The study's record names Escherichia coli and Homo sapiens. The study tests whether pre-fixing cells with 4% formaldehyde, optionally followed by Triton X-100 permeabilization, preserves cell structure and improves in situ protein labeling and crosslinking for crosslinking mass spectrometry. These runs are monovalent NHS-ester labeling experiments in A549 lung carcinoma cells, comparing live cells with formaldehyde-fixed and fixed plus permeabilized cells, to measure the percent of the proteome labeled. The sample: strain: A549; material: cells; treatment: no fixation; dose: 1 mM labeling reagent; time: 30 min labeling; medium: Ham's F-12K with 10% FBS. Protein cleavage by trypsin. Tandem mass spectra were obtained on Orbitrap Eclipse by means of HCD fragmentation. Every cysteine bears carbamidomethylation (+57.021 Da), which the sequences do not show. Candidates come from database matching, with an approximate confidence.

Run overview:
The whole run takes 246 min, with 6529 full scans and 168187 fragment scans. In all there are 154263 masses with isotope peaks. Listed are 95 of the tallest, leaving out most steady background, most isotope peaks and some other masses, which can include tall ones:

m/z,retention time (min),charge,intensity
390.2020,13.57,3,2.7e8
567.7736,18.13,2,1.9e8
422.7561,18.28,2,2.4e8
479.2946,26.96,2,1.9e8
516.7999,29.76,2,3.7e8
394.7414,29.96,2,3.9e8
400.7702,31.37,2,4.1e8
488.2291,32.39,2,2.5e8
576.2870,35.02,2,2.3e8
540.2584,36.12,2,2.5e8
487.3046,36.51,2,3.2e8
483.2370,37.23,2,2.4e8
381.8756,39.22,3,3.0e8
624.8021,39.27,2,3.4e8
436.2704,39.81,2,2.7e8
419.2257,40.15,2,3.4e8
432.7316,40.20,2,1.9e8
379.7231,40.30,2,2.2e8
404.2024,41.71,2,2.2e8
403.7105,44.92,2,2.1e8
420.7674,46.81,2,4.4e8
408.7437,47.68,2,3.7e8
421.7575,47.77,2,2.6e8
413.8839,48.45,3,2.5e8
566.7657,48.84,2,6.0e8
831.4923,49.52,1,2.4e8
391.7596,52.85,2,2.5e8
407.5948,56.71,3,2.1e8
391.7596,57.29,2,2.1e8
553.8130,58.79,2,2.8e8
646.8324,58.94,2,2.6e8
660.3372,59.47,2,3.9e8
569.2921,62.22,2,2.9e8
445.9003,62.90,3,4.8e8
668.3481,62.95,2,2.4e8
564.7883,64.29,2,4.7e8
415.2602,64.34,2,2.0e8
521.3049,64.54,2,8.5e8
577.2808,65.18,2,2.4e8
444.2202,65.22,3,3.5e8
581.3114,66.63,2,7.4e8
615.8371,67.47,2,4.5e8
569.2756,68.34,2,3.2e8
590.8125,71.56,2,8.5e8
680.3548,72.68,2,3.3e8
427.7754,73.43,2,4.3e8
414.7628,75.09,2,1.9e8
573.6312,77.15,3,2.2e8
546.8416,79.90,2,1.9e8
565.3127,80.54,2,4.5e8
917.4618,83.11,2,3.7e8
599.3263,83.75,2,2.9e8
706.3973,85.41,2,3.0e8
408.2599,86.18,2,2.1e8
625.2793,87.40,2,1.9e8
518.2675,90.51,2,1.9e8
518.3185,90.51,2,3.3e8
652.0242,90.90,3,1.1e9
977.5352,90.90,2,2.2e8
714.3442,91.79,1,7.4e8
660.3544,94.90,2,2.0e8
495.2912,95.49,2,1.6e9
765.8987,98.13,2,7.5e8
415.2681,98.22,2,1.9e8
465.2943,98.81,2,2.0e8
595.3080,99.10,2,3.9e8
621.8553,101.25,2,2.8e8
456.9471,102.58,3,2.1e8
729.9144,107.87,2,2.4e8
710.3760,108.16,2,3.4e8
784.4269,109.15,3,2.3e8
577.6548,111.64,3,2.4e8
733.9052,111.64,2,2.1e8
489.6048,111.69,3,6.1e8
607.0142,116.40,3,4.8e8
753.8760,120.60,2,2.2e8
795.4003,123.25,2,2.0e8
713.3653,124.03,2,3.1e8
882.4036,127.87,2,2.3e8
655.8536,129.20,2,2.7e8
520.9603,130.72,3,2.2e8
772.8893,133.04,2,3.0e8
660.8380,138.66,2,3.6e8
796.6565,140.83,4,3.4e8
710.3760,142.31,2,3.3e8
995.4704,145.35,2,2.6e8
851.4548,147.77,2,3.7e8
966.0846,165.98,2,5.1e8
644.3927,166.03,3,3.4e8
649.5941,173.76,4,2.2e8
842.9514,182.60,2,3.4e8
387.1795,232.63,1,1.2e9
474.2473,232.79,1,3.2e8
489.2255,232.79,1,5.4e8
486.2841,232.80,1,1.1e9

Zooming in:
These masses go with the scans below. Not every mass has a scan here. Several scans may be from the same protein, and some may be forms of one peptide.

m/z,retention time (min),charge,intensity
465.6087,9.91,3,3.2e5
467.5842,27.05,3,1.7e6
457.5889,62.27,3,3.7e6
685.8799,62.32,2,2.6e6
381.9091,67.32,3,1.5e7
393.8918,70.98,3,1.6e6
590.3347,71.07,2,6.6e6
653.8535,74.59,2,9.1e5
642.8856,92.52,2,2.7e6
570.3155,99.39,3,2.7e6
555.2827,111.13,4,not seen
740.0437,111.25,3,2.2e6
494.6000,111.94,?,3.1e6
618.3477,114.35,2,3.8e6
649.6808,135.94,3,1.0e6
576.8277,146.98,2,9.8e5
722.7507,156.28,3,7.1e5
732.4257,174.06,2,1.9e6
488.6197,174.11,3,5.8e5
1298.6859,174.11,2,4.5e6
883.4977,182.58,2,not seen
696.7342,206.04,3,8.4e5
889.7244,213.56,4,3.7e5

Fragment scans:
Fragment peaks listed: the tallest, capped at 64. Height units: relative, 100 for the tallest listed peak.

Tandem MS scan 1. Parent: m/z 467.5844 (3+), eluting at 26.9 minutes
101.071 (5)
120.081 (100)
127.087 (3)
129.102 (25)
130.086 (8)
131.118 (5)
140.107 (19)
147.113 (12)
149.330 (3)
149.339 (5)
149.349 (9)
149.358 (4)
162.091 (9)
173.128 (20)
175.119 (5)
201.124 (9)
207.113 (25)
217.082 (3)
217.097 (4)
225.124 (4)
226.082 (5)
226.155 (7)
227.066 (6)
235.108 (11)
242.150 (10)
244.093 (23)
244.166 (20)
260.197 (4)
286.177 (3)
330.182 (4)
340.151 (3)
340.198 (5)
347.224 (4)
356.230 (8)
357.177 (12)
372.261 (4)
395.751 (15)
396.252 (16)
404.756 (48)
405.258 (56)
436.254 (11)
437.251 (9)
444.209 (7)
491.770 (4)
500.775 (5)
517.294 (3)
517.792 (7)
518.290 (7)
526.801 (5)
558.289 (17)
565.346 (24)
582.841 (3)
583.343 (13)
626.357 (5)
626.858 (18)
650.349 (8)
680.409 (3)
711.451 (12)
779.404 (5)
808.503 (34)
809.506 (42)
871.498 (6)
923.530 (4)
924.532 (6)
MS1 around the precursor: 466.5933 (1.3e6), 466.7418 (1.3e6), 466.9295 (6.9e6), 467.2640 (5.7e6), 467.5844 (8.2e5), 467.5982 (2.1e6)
Peaks accounted for: {"101.071": "imm(Q)", "129.102": "y1-H2O", "130.086": "y1-NH3", "147.113": "y1", "260.197": "y2", "286.177": "b2", "436.254": "y7^2", "491.770": "y8-H2O^2", "500.775": "y8^2", "558.289": "y9^2", "650.349": "y10^2", "871.498": "y7"}
Match: TK[Propionyl]DEPQRETLK
Estimated confidence: 40%
Source protein: CD9 antigen (CD9, P21926), if the peptide is right

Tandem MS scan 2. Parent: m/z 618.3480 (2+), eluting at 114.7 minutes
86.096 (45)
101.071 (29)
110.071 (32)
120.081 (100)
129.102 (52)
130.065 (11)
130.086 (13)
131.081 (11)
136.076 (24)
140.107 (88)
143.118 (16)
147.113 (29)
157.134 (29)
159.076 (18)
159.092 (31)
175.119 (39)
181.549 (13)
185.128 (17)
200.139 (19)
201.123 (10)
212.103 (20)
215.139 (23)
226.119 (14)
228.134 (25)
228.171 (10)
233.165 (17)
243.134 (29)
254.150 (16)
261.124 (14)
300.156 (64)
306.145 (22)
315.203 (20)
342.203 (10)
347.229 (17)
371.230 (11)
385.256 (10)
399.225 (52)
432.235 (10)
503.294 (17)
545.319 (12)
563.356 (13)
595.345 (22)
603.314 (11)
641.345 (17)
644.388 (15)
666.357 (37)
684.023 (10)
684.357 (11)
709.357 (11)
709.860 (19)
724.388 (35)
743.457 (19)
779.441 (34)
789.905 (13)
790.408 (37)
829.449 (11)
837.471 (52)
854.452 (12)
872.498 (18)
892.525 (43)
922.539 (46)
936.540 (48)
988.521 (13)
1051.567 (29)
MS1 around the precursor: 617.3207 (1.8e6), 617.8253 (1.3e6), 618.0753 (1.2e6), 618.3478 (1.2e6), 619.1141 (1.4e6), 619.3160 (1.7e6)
Peaks accounted for: {"86.096": "imm(L/I)", "120.081": "imm(F)", "129.102": "y1-H2O", "130.086": "y1-NH3", "147.113": "y1", "157.134": "a1", "228.171": "y2-H2O", "300.156": "b2", "342.203": "int. VLE", "347.229": "y3", "371.230": "a3", "399.225": "b3", "595.345": "y5", "641.345": "b5", "724.388": "y6", "837.471": "y7", "936.540": "y8", "1051.567": "y9"}
Match: K[Propionyl]DVLETFTVK
Estimated confidence: 85%
Next best: [Propionyl]-KDVLETFTVK 5%
These differ only in where the modification sits.
Source protein: CD9 antigen (CD9, P21926)

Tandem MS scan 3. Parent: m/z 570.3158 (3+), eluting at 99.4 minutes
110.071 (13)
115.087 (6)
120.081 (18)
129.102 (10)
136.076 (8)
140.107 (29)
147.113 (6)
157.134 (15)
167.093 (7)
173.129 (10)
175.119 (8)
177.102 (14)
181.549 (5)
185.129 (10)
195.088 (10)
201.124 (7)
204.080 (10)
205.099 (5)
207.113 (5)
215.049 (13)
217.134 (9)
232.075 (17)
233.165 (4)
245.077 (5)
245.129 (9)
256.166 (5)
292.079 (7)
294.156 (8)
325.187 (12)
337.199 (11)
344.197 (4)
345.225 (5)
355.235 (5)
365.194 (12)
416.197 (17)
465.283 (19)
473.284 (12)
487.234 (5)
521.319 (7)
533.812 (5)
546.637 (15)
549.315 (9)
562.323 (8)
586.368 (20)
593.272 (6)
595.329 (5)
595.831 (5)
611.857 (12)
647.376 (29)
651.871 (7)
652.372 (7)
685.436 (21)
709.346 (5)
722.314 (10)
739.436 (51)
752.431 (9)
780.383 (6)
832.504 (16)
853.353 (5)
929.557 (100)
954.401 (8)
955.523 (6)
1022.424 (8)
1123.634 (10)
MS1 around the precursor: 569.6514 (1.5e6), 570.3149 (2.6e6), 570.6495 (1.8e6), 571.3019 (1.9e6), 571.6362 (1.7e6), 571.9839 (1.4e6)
Peaks accounted for: {"110.071": "imm(H)", "120.081": "imm(F)", "167.093": "int. GH-CO", "175.119": "y1", "195.088": "int. GH", "204.080": "a2", "217.134": "int. PF-CO", "232.075": "b2", "245.129": "int. PF", "256.166": "int. K[Propionyl]A", "294.156": "int. VGH", "344.197": "int. PFV", "345.225": "y3", "355.235": "int. K[Propionyl]AV", "365.194": "int. AVGH", "416.197": "b3", "465.283": "y8^2", "473.284": "y4", "487.234": "b4", "533.812": "y9^2", "546.637": "y14^3", "562.323": "y10^2", "586.368": "y5", "611.857": "y11^2", "647.376": "y12^2", "685.436": "y6", "739.436": "y13^2", "780.383": "b7", "832.504": "y7", "929.557": "y8", "1123.634": "y10"}
Match: ACK[Propionyl]AVGHPFVIQLGR
Estimated confidence: 90%
Source protein: Exportin-1 (XPO1, O14980)

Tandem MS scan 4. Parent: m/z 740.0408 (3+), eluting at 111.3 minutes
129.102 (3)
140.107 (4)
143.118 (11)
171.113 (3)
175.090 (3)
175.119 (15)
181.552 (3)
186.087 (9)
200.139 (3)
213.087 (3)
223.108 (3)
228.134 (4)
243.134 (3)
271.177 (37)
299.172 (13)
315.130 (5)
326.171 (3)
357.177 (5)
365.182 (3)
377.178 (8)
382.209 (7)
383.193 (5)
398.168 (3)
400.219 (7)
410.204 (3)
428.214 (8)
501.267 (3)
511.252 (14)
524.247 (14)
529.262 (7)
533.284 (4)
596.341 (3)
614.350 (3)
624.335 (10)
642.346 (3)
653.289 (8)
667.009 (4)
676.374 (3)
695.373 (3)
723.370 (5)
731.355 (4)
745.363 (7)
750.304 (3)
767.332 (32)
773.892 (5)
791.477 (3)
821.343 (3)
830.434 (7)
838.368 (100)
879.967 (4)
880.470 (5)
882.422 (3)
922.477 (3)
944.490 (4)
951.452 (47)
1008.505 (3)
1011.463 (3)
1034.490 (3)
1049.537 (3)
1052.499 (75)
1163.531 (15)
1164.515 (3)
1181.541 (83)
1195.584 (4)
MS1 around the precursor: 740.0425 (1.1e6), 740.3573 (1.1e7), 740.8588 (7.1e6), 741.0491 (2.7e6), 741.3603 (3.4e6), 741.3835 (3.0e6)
Peaks accounted for: {"175.090": "a2", "175.119": "y1", "533.284": "y4", "723.370": "y11^2", "745.363": "y6", "773.892": "y12^2", "830.434": "y13^2", "879.967": "y14^2", "880.470": "y14^2 iso1", "882.422": "y7", "944.490": "y15^2", "1011.463": "y8", "1195.584": "y9"}
Match: MAQEVLTHLK[Propionyl]EHPDAWTR
Estimated confidence: 40%
Source protein: Exportin-1 (XPO1, O14980), if the peptide is right

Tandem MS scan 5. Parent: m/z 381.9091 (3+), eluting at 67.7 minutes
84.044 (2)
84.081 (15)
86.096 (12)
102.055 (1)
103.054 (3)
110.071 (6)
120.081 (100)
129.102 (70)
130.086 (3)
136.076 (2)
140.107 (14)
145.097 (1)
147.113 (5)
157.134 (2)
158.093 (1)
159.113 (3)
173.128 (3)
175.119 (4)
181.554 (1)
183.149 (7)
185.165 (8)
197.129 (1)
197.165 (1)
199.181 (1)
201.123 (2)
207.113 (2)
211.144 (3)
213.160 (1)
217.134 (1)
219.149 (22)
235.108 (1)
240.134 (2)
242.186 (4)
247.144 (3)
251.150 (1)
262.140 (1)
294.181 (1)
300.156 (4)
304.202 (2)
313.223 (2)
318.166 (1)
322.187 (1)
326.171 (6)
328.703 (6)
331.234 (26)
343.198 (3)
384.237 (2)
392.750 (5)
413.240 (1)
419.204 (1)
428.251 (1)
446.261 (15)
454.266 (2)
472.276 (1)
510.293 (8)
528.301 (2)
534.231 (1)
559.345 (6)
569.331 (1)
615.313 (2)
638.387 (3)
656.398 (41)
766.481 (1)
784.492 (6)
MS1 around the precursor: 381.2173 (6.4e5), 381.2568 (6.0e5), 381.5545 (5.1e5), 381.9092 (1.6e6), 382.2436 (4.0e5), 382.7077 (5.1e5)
Peaks accounted for: -
Match: no peptide assigned

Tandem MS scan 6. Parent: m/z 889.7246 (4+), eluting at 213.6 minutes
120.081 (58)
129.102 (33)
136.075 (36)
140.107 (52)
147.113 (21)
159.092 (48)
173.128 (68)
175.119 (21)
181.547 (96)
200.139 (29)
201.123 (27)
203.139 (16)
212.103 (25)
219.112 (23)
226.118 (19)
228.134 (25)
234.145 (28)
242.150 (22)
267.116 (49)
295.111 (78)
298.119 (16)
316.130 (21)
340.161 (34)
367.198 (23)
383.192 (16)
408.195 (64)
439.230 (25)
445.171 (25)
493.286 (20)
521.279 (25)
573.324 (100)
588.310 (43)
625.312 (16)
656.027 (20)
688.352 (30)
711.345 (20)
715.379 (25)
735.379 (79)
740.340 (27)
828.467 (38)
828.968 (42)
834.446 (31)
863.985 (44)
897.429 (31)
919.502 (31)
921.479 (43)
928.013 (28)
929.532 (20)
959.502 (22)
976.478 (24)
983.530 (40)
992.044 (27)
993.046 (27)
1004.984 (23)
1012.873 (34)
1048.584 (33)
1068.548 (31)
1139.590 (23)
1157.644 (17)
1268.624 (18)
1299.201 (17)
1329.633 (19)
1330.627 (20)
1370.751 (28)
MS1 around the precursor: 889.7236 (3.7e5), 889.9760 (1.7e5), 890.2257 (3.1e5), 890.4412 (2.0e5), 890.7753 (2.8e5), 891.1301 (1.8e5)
Peaks accounted for: {"129.102": "y1-H2O", "136.075": "imm(Y)", "147.113": "y1", "159.092": "imm(W)", "267.116": "a2", "295.111": "b2", "340.161": "int. PNQ", "408.195": "b3", "439.230": "int. PNQV", "493.286": "a4", "521.279": "b4", "573.324": "y5", "625.312": "int. PNQVW", "688.352": "y6", "740.340": "int. PNQVWD", "828.467": "y14^2", "828.968": "y14^2 iso1", "863.985": "y15^2", "919.502": "y16-NH3^2", "928.013": "y16^2", "929.532": "y8", "959.502": "b8", "983.530": "y17-NH3^2", "992.044": "y17^2", "1048.584": "y18^2", "1157.644": "y10", "1299.201": "y22^2", "1329.633": "b11-H2O", "1330.627": "b11-H2O iso1", "1370.751": "y12"}
Match: YMLLPNQVWDSIIQQATK[Propionyl]NVDILKDPETVK
Estimated confidence: 85%
Source protein: Exportin-1 (XPO1, O14980)

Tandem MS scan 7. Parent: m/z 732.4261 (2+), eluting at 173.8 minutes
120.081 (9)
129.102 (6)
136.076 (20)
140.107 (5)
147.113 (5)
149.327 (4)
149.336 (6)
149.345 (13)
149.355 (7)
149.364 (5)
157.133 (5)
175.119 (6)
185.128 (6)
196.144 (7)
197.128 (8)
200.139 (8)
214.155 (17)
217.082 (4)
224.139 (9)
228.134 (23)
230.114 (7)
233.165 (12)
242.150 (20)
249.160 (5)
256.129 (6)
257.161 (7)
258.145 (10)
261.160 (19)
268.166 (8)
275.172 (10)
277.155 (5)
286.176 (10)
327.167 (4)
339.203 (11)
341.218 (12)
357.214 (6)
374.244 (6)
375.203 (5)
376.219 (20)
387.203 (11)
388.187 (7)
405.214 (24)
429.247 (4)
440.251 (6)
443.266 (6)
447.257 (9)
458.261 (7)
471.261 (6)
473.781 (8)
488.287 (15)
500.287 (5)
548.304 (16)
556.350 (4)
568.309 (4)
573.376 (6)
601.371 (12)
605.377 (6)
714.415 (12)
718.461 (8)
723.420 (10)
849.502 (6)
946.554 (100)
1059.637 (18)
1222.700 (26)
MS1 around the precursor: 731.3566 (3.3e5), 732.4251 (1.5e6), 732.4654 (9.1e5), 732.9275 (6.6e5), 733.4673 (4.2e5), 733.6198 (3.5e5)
Peaks accounted for: {"120.081": "imm(F)", "136.076": "imm(Y)", "175.119": "y1", "214.155": "a2", "224.139": "b2-H2O", "233.165": "int. LF-CO", "242.150": "b2", "249.160": "int. LY-CO", "257.161": "y2-NH3", "261.160": "int. LF", "277.155": "int. LY", "387.203": "b3-H2O", "388.187": "b3-NH3", "405.214": "b3", "473.781": "y7^2", "500.287": "b4-H2O", "605.377": "y4", "718.461": "y5", "723.420": "parent-H2O^2", "849.502": "y6", "946.554": "y7", "1059.637": "y8", "1222.700": "y9"}
Match: QLYLPMLFK[Propionyl]VR
Estimated confidence: 90%
Source protein: Exportin-1 (XPO1, O14980)

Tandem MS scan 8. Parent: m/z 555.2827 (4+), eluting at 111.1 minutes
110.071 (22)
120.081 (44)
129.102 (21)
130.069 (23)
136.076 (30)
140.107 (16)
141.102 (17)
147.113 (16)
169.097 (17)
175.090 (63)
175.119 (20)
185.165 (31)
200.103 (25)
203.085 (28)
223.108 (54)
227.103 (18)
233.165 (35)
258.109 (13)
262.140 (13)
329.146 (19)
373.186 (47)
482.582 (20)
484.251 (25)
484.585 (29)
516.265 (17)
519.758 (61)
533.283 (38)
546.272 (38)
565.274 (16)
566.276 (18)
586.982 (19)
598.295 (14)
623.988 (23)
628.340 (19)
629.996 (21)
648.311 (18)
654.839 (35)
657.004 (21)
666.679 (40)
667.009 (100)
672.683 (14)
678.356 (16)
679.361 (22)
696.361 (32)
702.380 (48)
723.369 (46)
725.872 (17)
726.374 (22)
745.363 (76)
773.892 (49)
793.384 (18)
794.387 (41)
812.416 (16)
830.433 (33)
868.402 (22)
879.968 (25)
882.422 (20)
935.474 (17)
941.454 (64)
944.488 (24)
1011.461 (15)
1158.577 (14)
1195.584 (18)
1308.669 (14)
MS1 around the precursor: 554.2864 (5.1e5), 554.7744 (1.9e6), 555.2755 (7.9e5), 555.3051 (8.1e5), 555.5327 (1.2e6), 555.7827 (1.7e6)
Peaks accounted for: {"110.071": "imm(H)", "175.090": "a2", "175.119": "y1", "200.103": "int. AQ", "203.085": "b2", "258.109": "int. QE", "329.146": "int. AQE", "373.186": "y6^2", "482.582": "y11^3", "516.265": "y12^3", "533.283": "y4", "586.982": "y14^3", "598.295": "y9^2", "629.996": "y15^3", "648.311": "y5", "654.839": "y10^2", "672.683": "y16^3", "696.361": "y17^3", "723.369": "y11^2", "745.363": "y6", "773.892": "y12^2", "830.433": "y13^2", "879.968": "y14^2", "882.422": "y7", "944.488": "y15^2", "1011.461": "y8", "1195.584": "y9", "1308.669": "y10"}
Match: MAQEVLTHLK[Propionyl]EHPDAWTR
Estimated confidence: 90%
Source protein: Exportin-1 (XPO1, O14980)

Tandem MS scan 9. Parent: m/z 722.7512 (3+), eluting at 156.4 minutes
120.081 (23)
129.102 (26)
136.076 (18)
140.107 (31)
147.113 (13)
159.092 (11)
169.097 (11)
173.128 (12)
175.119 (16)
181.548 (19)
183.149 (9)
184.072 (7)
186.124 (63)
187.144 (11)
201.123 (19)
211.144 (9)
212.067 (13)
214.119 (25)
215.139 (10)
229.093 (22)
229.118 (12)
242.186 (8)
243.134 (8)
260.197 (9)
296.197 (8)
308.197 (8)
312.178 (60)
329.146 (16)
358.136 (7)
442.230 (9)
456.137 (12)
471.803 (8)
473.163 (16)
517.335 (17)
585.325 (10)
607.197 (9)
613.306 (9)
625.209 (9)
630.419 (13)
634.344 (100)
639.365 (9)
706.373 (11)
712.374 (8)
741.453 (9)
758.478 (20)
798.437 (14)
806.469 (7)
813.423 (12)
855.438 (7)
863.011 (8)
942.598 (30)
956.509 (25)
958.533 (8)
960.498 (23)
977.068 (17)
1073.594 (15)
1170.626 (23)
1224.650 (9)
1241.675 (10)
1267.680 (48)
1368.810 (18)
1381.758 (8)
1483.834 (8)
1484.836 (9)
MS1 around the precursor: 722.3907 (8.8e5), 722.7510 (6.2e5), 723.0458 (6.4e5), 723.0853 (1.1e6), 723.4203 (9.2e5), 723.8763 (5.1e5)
Peaks accounted for: {"129.102": "y1-H2O", "147.113": "y1", "186.124": "a2", "187.144": "y3^2", "214.119": "b2", "242.186": "y2-H2O", "260.197": "y2", "329.146": "b3", "442.230": "b4", "471.803": "y8^2", "517.335": "y5", "630.419": "y6", "741.453": "y7-NH3", "758.478": "y7", "798.437": "b7", "806.469": "y14^2", "863.011": "y15^2", "942.598": "y8", "977.068": "y17^2", "1224.650": "b11", "1368.810": "y12", "1483.834": "y13", "1484.836": "y13 iso1"}
Match: NVDILKDPETVK[Propionyl]QLGSILK
Estimated confidence: 90%
Source protein: Exportin-1 (XPO1, O14980)

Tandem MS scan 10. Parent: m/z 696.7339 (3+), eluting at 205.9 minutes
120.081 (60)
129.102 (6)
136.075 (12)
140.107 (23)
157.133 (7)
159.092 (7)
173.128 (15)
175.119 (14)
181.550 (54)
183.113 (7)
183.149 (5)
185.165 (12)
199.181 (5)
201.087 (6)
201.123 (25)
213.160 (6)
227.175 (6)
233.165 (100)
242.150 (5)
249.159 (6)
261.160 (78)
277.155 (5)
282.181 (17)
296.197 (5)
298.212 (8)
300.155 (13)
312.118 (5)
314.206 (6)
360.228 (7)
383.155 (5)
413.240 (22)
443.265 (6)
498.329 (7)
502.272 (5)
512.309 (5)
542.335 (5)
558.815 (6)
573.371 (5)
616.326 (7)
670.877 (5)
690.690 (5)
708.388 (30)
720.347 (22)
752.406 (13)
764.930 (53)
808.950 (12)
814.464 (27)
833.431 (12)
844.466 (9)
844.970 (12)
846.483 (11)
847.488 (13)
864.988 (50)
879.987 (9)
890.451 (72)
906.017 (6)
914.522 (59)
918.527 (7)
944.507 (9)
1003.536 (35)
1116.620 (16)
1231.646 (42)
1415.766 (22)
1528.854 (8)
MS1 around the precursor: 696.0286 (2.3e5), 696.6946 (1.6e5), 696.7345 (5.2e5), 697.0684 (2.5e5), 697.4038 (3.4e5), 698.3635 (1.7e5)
Peaks accounted for: {"120.081": "imm(F)", "173.128": "int. VT-CO", "175.119": "y1", "183.113": "int. VT-H2O", "185.165": "int. LV-CO", "199.181": "int. LL-CO", "201.123": "int. VT", "213.160": "int. LV", "227.175": "int. LL", "233.165": "a2", "261.160": "b2", "296.197": "int. LVT-H2O", "298.212": "int. IK[Propionyl]", "300.155": "int. K[Propionyl]D", "314.206": "int. LVT", "360.228": "b3", "413.240": "int. IK[Propionyl]D", "443.265": "b4-H2O", "498.329": "int. TVIK[Propionyl]", "502.272": "y8^2", "512.309": "int. VIK[Propionyl]D", "542.335": "b5-H2O", "558.815": "y9^2", "616.326": "y10^2", "708.388": "y11^2", "720.347": "y5", "814.464": "y13^2", "833.431": "y6", "864.988": "y14^2", "890.451": "y7", "906.017": "y15-NH3^2", "914.522": "y15^2", "1003.536": "y8", "1116.620": "y9", "1231.646": "y10", "1415.766": "y11"}
Match: FLVTVIK[Propionyl]DLLGLCEQKR
Estimated confidence: 90%
Source protein: Exportin-1 (XPO1, O14980)

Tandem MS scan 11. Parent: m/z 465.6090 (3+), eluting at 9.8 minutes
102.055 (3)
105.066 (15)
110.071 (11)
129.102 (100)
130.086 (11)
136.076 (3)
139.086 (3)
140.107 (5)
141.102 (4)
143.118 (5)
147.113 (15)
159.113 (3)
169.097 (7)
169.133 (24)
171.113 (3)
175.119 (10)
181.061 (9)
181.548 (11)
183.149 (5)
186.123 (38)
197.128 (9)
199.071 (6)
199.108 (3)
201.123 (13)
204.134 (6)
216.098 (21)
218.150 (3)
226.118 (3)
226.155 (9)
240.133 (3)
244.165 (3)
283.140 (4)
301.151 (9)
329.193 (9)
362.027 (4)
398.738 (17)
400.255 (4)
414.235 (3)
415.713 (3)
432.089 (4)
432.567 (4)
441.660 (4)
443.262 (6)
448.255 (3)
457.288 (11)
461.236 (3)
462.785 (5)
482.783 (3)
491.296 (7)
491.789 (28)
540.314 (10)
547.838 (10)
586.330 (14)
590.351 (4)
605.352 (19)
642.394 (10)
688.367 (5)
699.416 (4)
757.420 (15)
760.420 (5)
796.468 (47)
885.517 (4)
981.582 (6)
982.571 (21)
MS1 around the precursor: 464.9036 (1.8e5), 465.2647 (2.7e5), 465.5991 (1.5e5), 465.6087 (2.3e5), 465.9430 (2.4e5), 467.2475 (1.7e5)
Peaks accounted for: {"102.055": "imm(E)", "169.097": "b2-NH3", "175.119": "y1", "186.123": "b2", "199.108": "b4-NH3^2", "283.140": "b3-H2O", "301.151": "b3", "329.193": "y3", "398.738": "y7^2", "414.235": "b4", "457.288": "y4", "462.785": "y8^2", "482.783": "y9-NH3^2", "491.296": "y9^2", "547.838": "y10^2", "586.330": "y5", "605.352": "y11^2", "699.416": "y6", "796.468": "y7", "981.582": "y9"}
Match: GKDIGKPIEKGPR
Estimated confidence: 99%
Source protein: Endothelial differentiation-related factor 1 (EDF1, O60869)

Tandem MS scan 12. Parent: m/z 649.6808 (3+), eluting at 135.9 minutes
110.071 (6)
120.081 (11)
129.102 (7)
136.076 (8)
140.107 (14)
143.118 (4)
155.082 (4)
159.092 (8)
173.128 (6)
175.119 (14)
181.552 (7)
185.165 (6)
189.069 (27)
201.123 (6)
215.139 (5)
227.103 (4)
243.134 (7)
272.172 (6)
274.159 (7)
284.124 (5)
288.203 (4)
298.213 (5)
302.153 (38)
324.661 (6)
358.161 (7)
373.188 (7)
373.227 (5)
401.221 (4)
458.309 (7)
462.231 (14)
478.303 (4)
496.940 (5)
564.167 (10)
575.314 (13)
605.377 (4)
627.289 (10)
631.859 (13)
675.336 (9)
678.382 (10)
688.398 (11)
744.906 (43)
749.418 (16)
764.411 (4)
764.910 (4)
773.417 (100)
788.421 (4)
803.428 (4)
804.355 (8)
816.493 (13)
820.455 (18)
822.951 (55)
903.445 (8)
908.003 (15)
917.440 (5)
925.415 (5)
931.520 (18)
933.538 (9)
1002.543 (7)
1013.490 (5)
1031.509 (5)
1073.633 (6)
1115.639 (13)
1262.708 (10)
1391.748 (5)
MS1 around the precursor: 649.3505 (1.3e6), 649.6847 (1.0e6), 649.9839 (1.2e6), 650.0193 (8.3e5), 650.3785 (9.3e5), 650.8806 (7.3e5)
Peaks accounted for: {"120.081": "imm(F)", "129.102": "y1-H2O", "215.139": "a2", "243.134": "b2", "358.161": "b3", "478.303": "y3", "678.382": "y5", "749.418": "y6", "803.428": "y7-NH3", "820.455": "y7", "933.538": "y8"}
Match: IEDLSQEAQLAAAEK[Propionyl]FK
Estimated confidence: 25%
Next best: IEDLSQEAQLAAAEKFK[Propionyl] 15%
These differ only in where the modification sits.
Source protein: Putative nascent polypeptide-associated complex subunit alpha-like protein (NACA4P, Q9BZK3), if the peptide is right

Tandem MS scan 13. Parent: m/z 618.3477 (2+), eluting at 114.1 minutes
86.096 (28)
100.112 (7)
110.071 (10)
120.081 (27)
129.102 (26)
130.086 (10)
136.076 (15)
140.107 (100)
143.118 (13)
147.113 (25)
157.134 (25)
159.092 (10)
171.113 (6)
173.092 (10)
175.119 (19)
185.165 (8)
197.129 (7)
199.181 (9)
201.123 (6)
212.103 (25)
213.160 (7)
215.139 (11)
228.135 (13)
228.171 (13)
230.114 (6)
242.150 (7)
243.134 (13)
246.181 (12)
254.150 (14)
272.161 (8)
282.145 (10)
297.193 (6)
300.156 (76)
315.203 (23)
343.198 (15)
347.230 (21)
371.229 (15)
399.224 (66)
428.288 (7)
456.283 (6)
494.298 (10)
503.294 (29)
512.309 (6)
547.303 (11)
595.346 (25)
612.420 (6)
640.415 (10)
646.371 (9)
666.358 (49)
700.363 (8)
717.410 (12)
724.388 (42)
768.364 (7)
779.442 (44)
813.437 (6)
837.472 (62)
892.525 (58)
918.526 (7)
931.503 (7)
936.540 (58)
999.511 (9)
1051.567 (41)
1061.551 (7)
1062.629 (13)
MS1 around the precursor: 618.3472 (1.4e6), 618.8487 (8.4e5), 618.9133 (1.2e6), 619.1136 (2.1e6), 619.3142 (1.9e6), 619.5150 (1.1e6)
The same precursor as scan 2. Shared peaks include scan 2's b3, y1, y3, y5, y6, y7, y8 and y9.
Peaks accounted for: {"86.096": "imm(L/I)", "120.081": "imm(F)", "129.102": "y1-H2O", "130.086": "y1-NH3", "147.113": "y1", "157.134": "a1", "185.165": "int. VL-CO", "201.123": "int. TV", "213.160": "int. VL", "215.139": "int. LE-CO", "228.171": "y2-H2O", "243.134": "int. LE", "246.181": "y2", "272.161": "a2", "282.145": "b2-H2O", "300.156": "b2", "347.230": "y3", "371.229": "a3", "399.224": "b3", "494.298": "y4", "512.309": "b4", "595.346": "y5", "724.388": "y6", "837.472": "y7", "918.526": "y8-H2O", "936.540": "y8", "1051.567": "y9"}
Match: K[Propionyl]DVLETFTVK
Estimated confidence: 85%
Source protein: CD9 antigen (CD9, P21926)

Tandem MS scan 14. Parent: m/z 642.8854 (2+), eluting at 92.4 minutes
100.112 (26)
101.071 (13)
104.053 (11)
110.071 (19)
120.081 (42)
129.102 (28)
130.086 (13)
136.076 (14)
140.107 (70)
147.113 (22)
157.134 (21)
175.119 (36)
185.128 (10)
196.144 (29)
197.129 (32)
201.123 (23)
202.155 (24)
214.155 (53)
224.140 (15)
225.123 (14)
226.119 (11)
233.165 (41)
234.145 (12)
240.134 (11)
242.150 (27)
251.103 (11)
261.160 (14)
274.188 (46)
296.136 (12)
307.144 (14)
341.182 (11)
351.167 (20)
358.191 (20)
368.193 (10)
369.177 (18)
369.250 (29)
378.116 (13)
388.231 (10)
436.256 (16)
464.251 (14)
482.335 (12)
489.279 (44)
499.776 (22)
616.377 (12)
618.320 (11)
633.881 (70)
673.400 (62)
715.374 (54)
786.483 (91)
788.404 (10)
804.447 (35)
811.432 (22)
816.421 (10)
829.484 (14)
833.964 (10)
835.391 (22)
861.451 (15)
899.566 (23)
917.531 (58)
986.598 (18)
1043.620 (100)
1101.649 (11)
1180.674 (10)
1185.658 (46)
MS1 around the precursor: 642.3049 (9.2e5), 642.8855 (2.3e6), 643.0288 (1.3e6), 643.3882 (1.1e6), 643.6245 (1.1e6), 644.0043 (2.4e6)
Peaks accounted for: {"101.071": "a1", "175.119": "y1", "214.155": "a2", "224.140": "b2-H2O", "225.123": "b2-NH3", "242.150": "b2", "274.188": "y2", "368.193": "b4-H2O", "369.177": "b4-NH3", "388.231": "y3", "489.279": "y4", "633.881": "parent-H2O^2", "673.400": "y5", "786.483": "y6", "899.566": "y7", "986.598": "y8", "1043.620": "y9"}
Match: QLGSILK[Propionyl]TNVR
Estimated confidence: 90%
Source protein: Exportin-1 (XPO1, O14980)

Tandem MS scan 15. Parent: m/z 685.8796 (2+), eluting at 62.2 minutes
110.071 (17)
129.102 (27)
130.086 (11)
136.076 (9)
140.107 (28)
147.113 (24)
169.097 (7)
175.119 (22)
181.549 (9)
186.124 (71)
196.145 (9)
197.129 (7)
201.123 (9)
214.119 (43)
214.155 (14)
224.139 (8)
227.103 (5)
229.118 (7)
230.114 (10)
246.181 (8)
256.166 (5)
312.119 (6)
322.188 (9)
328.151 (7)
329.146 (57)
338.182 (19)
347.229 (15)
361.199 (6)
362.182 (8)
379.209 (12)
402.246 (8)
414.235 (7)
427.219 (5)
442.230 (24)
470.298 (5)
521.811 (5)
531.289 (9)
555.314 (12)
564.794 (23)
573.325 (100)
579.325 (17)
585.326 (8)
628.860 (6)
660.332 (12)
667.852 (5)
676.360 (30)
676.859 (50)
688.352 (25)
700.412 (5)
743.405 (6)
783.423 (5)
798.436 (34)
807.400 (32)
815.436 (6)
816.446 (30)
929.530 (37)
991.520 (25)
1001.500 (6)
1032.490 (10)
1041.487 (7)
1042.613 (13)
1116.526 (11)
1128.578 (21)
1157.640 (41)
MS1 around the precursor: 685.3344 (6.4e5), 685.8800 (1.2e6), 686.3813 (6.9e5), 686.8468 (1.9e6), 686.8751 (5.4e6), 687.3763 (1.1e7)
Relative to scan 9, this peptide measures about 795.49 Da lighter. Shared peaks include scan 9's b2, b3, b4, b7 and y1. Moved by the same mass, divided by the ion's charge: that scan's y12 to 573.325 (y5 here), y13 to 688.352 (y6 here), y17^2 to 579.325 (y10^2 here).
Peaks accounted for: {"129.102": "y1-H2O", "130.086": "y1-NH3", "147.113": "y1", "186.124": "a2", "201.123": "int. TV", "214.119": "b2", "227.103": "int. PE", "229.118": "int. DI", "246.181": "y2", "312.119": "b3-NH3", "328.151": "int. PET", "329.146": "b3", "347.229": "y3", "414.235": "a4", "427.219": "int. PETV", "442.230": "b4", "470.298": "int. DILK", "521.811": "y9^2", "555.314": "b5", "573.325": "y5", "579.325": "y10^2", "628.860": "y11^2", "688.352": "y6", "798.436": "b7", "816.446": "y7", "929.530": "y8", "1042.613": "y9", "1157.640": "y10"}
Match: NVDILKDPETVK
Estimated confidence: 99%
Source protein: Exportin-1 (XPO1, O14980)

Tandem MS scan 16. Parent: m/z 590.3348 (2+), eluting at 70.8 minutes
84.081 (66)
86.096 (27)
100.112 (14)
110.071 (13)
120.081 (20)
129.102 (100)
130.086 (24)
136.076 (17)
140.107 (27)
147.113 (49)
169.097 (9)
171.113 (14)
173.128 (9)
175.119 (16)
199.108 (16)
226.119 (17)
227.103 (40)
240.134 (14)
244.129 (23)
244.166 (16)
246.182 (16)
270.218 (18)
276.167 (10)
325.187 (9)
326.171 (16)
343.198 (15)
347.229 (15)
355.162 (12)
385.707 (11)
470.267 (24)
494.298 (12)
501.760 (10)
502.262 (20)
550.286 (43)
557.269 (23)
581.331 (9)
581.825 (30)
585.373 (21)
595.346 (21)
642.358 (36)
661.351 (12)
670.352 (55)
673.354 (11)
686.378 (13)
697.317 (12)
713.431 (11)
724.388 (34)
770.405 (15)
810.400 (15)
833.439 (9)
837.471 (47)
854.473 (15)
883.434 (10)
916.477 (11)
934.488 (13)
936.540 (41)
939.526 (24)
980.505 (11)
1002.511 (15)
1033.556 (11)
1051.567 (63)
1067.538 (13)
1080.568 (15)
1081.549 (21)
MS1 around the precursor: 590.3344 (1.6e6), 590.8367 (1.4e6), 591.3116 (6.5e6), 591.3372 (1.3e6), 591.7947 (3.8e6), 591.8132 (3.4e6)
Against scan 13, the neutral mass is about 56.03 Da lighter. Recurring here: that scan's y2, y3, y4, y5, y6, y7, y8 and y9. Moved by the same mass: scan 13's b2 to 244.129, b3 to 343.198.
Peaks accounted for: {"84.081": "imm(K-NH3)", "86.096": "imm(L/I)", "120.081": "imm(F)", "129.102": "y1-H2O", "130.086": "y1-NH3", "147.113": "y1", "226.119": "b2-H2O", "227.103": "b2-NH3", "244.129": "b2", "246.182": "y2", "325.187": "b3-H2O", "326.171": "b3-NH3", "343.198": "b3", "347.229": "y3", "494.298": "y4", "581.331": "parent-H2O^2", "581.825": "parent-NH3^2", "595.346": "y5", "686.378": "b6", "724.388": "y6", "833.439": "b7", "837.471": "y7", "916.477": "b8-H2O", "934.488": "b8", "936.540": "y8", "1033.556": "b9", "1051.567": "y9"}
Match: KDVLETFTVK
Estimated confidence: 99%
Source protein: CD9 antigen (CD9, P21926)
Likely interfering peptide: ISGLIYEETR (2+, m/z 590.81): y1 175.119, y2 276.167, y5 697.317, y6 810.400, y8 980.505, y9 1067.538

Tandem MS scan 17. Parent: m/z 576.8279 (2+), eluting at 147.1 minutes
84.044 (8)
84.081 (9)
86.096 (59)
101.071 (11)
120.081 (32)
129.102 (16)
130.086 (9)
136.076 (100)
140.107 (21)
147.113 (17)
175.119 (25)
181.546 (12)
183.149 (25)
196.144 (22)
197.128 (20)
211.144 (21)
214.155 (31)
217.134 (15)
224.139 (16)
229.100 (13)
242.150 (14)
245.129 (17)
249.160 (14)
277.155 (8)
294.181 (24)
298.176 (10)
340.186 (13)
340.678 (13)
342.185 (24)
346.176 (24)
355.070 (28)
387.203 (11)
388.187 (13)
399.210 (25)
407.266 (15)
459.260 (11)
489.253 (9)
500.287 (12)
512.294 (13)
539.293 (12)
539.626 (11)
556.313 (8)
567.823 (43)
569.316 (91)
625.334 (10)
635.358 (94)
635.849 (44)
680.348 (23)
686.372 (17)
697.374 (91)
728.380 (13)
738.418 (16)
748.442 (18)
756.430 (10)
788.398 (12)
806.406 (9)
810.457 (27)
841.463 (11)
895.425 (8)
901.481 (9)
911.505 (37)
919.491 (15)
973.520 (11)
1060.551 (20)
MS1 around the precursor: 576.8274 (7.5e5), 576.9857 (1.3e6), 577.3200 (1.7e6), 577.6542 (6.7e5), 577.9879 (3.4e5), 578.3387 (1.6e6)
Against scan 7, this peptide measures about 311.20 Da lighter. The peaks in common include that scan's b2. Shifted by that mass: scan 7's y4 to 294.181 (y2 here), y5 to 407.266 (y3 here), y7 to 635.358 (y5 here), y8 to 748.442 (y6 here), y9 to 911.505 (y7 here).
Peaks accounted for: {"84.044": "imm(Q-NH3)", "84.081": "imm(K-NH3)", "86.096": "imm(L/I)", "101.071": "a1", "120.081": "imm(F)", "129.102": "y1-H2O", "130.086": "y1-NH3", "136.076": "imm(Y)", "147.113": "y1", "214.155": "a2", "224.139": "b2-H2O", "229.100": "int. PM", "242.150": "b2", "277.155": "y2-NH3", "294.181": "y2", "342.185": "int. LPM", "387.203": "b3-H2O", "388.187": "b3-NH3", "407.266": "y3", "489.253": "int. PMLF", "500.287": "b4-H2O", "567.823": "parent-H2O^2", "635.358": "y5", "728.380": "b6-H2O", "748.442": "y6", "841.463": "b7-H2O", "911.505": "y7"}
Match: QLYLPMLFK
Estimated confidence: 99%
Source protein: Exportin-1 (XPO1, O14980)
Likely interfering peptide: LPFTPLSYIQGLSHR (3+, m/z 576.99): y1 175.119, b2 211.144, y3 399.210, b4 459.260, y4 512.294, b5 556.313, y5 569.316, y6 697.374, b7 756.430, y7 810.457, b8 919.491, y8 973.520, y9 1060.551

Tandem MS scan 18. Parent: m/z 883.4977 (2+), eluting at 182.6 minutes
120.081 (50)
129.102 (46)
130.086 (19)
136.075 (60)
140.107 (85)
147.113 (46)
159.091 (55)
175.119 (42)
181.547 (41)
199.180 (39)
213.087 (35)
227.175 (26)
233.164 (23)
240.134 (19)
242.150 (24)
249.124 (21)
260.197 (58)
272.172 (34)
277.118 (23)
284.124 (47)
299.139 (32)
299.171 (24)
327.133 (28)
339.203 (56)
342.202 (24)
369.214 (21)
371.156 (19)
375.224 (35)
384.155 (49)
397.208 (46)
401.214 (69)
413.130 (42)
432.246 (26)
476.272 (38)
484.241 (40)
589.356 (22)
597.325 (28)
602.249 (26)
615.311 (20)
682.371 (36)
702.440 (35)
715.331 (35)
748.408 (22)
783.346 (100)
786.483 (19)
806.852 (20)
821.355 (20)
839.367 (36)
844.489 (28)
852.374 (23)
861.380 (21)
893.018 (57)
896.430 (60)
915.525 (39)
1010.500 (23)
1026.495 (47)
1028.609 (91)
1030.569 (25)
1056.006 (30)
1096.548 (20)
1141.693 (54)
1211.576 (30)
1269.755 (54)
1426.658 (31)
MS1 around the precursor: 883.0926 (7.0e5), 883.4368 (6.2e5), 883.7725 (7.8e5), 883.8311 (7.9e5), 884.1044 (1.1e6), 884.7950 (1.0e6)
Peaks accounted for: {"136.075": "imm(Y)", "175.119": "y1", "299.139": "a2", "327.133": "b2", "384.155": "b3", "786.483": "y6", "915.525": "y7", "1028.609": "y8", "1141.693": "y9", "1269.755": "y10"}
Match: YYGLQILENVIK[Propionyl]TR
Estimated confidence: 90%
Source protein: Exportin-1 (XPO1, O14980)

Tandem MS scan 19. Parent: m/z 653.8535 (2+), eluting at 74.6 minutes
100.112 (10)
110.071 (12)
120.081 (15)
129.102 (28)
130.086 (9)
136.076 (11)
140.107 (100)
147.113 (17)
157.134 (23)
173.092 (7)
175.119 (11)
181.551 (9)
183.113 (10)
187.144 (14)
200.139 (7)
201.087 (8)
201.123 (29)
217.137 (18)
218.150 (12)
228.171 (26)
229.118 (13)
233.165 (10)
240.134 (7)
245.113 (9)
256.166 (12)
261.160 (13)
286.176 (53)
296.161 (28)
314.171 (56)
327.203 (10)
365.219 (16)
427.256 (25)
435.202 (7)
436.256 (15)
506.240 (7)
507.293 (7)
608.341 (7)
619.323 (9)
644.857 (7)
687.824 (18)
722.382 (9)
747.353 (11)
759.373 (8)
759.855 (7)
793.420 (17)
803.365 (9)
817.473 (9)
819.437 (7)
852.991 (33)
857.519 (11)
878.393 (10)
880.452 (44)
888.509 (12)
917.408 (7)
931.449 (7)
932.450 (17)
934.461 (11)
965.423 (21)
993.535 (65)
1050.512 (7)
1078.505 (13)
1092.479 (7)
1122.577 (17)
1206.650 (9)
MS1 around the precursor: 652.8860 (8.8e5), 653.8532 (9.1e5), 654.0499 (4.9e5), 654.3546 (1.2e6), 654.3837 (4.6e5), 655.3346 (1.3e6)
Peaks accounted for: {"120.081": "imm(F)", "129.102": "y1-H2O", "130.086": "y1-NH3", "147.113": "y1", "157.134": "a1", "173.092": "int. TA", "200.139": "y2-H2O", "201.123": "y2-NH3", "218.150": "y2", "286.176": "a2", "296.161": "b2-H2O", "314.171": "b2", "365.219": "y3", "427.256": "b3", "436.256": "y4", "507.293": "y5", "608.341": "y6", "722.382": "y7", "793.420": "y8", "880.452": "y9", "993.535": "y10", "1122.577": "y11"}
Match: K[Propionyl]ELSANTAAFAK
Estimated confidence: 85%
Next best: [Propionyl]-KELSANTAAFAK 5%
These differ only in where the modification sits.
Source protein: Sorting nexin-2 (SNX2, O60749)

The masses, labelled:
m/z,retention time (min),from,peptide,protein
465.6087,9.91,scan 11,GKDIGKPIEKGPR,EDF1
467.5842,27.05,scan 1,TK[Propionyl]DEPQRETLK (only a guess),"CD9, if the peptide is right"
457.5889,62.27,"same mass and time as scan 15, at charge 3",NVDILKDPETVK,XPO1
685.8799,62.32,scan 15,NVDILKDPETVK,XPO1
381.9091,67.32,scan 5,no label,-
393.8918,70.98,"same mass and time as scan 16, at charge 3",KDVLETFTVK,CD9
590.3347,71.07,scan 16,KDVLETFTVK,CD9
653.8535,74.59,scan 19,K[Propionyl]ELSANTAAFAK (site uncertain),SNX2
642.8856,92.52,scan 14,QLGSILK[Propionyl]TNVR,XPO1
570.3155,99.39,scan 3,ACK[Propionyl]AVGHPFVIQLGR,XPO1
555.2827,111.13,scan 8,MAQEVLTHLK[Propionyl]EHPDAWTR,XPO1
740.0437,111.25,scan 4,MAQEVLTHLK[Propionyl]EHPDAWTR (only a guess),"XPO1, if the peptide is right"
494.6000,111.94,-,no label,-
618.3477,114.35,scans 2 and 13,K[Propionyl]DVLETFTVK,CD9
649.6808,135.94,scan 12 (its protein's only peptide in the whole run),IEDLSQEAQLAAAEK[Propionyl]FK (only a guess),"NACA4P, if the peptide is right (rests on one peptide)"
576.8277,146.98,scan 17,QLYLPMLFK,XPO1
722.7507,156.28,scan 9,NVDILKDPETVK[Propionyl]QLGSILK,XPO1
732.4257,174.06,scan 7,QLYLPMLFK[Propionyl]VR,XPO1
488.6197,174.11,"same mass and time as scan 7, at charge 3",QLYLPMLFK[Propionyl]VR,XPO1
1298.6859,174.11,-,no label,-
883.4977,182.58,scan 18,YYGLQILENVIK[Propionyl]TR,XPO1
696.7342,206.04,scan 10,FLVTVIK[Propionyl]DLLGLCEQKR,XPO1
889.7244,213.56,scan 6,YMLLPNQVWDSIIQQATK[Propionyl]NVDILKDPETVK,XPO1

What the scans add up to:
- Scans 3, 6, 7, 8, 9, 10, 14, 15, 17 and 18: 10 peptides of Exportin-1 (XPO1, O14980). These scans cover residues 45-62, 77-90, 407-417, 516-532 and 657-712 of its 1071 residues. Scan 4 may belong here too.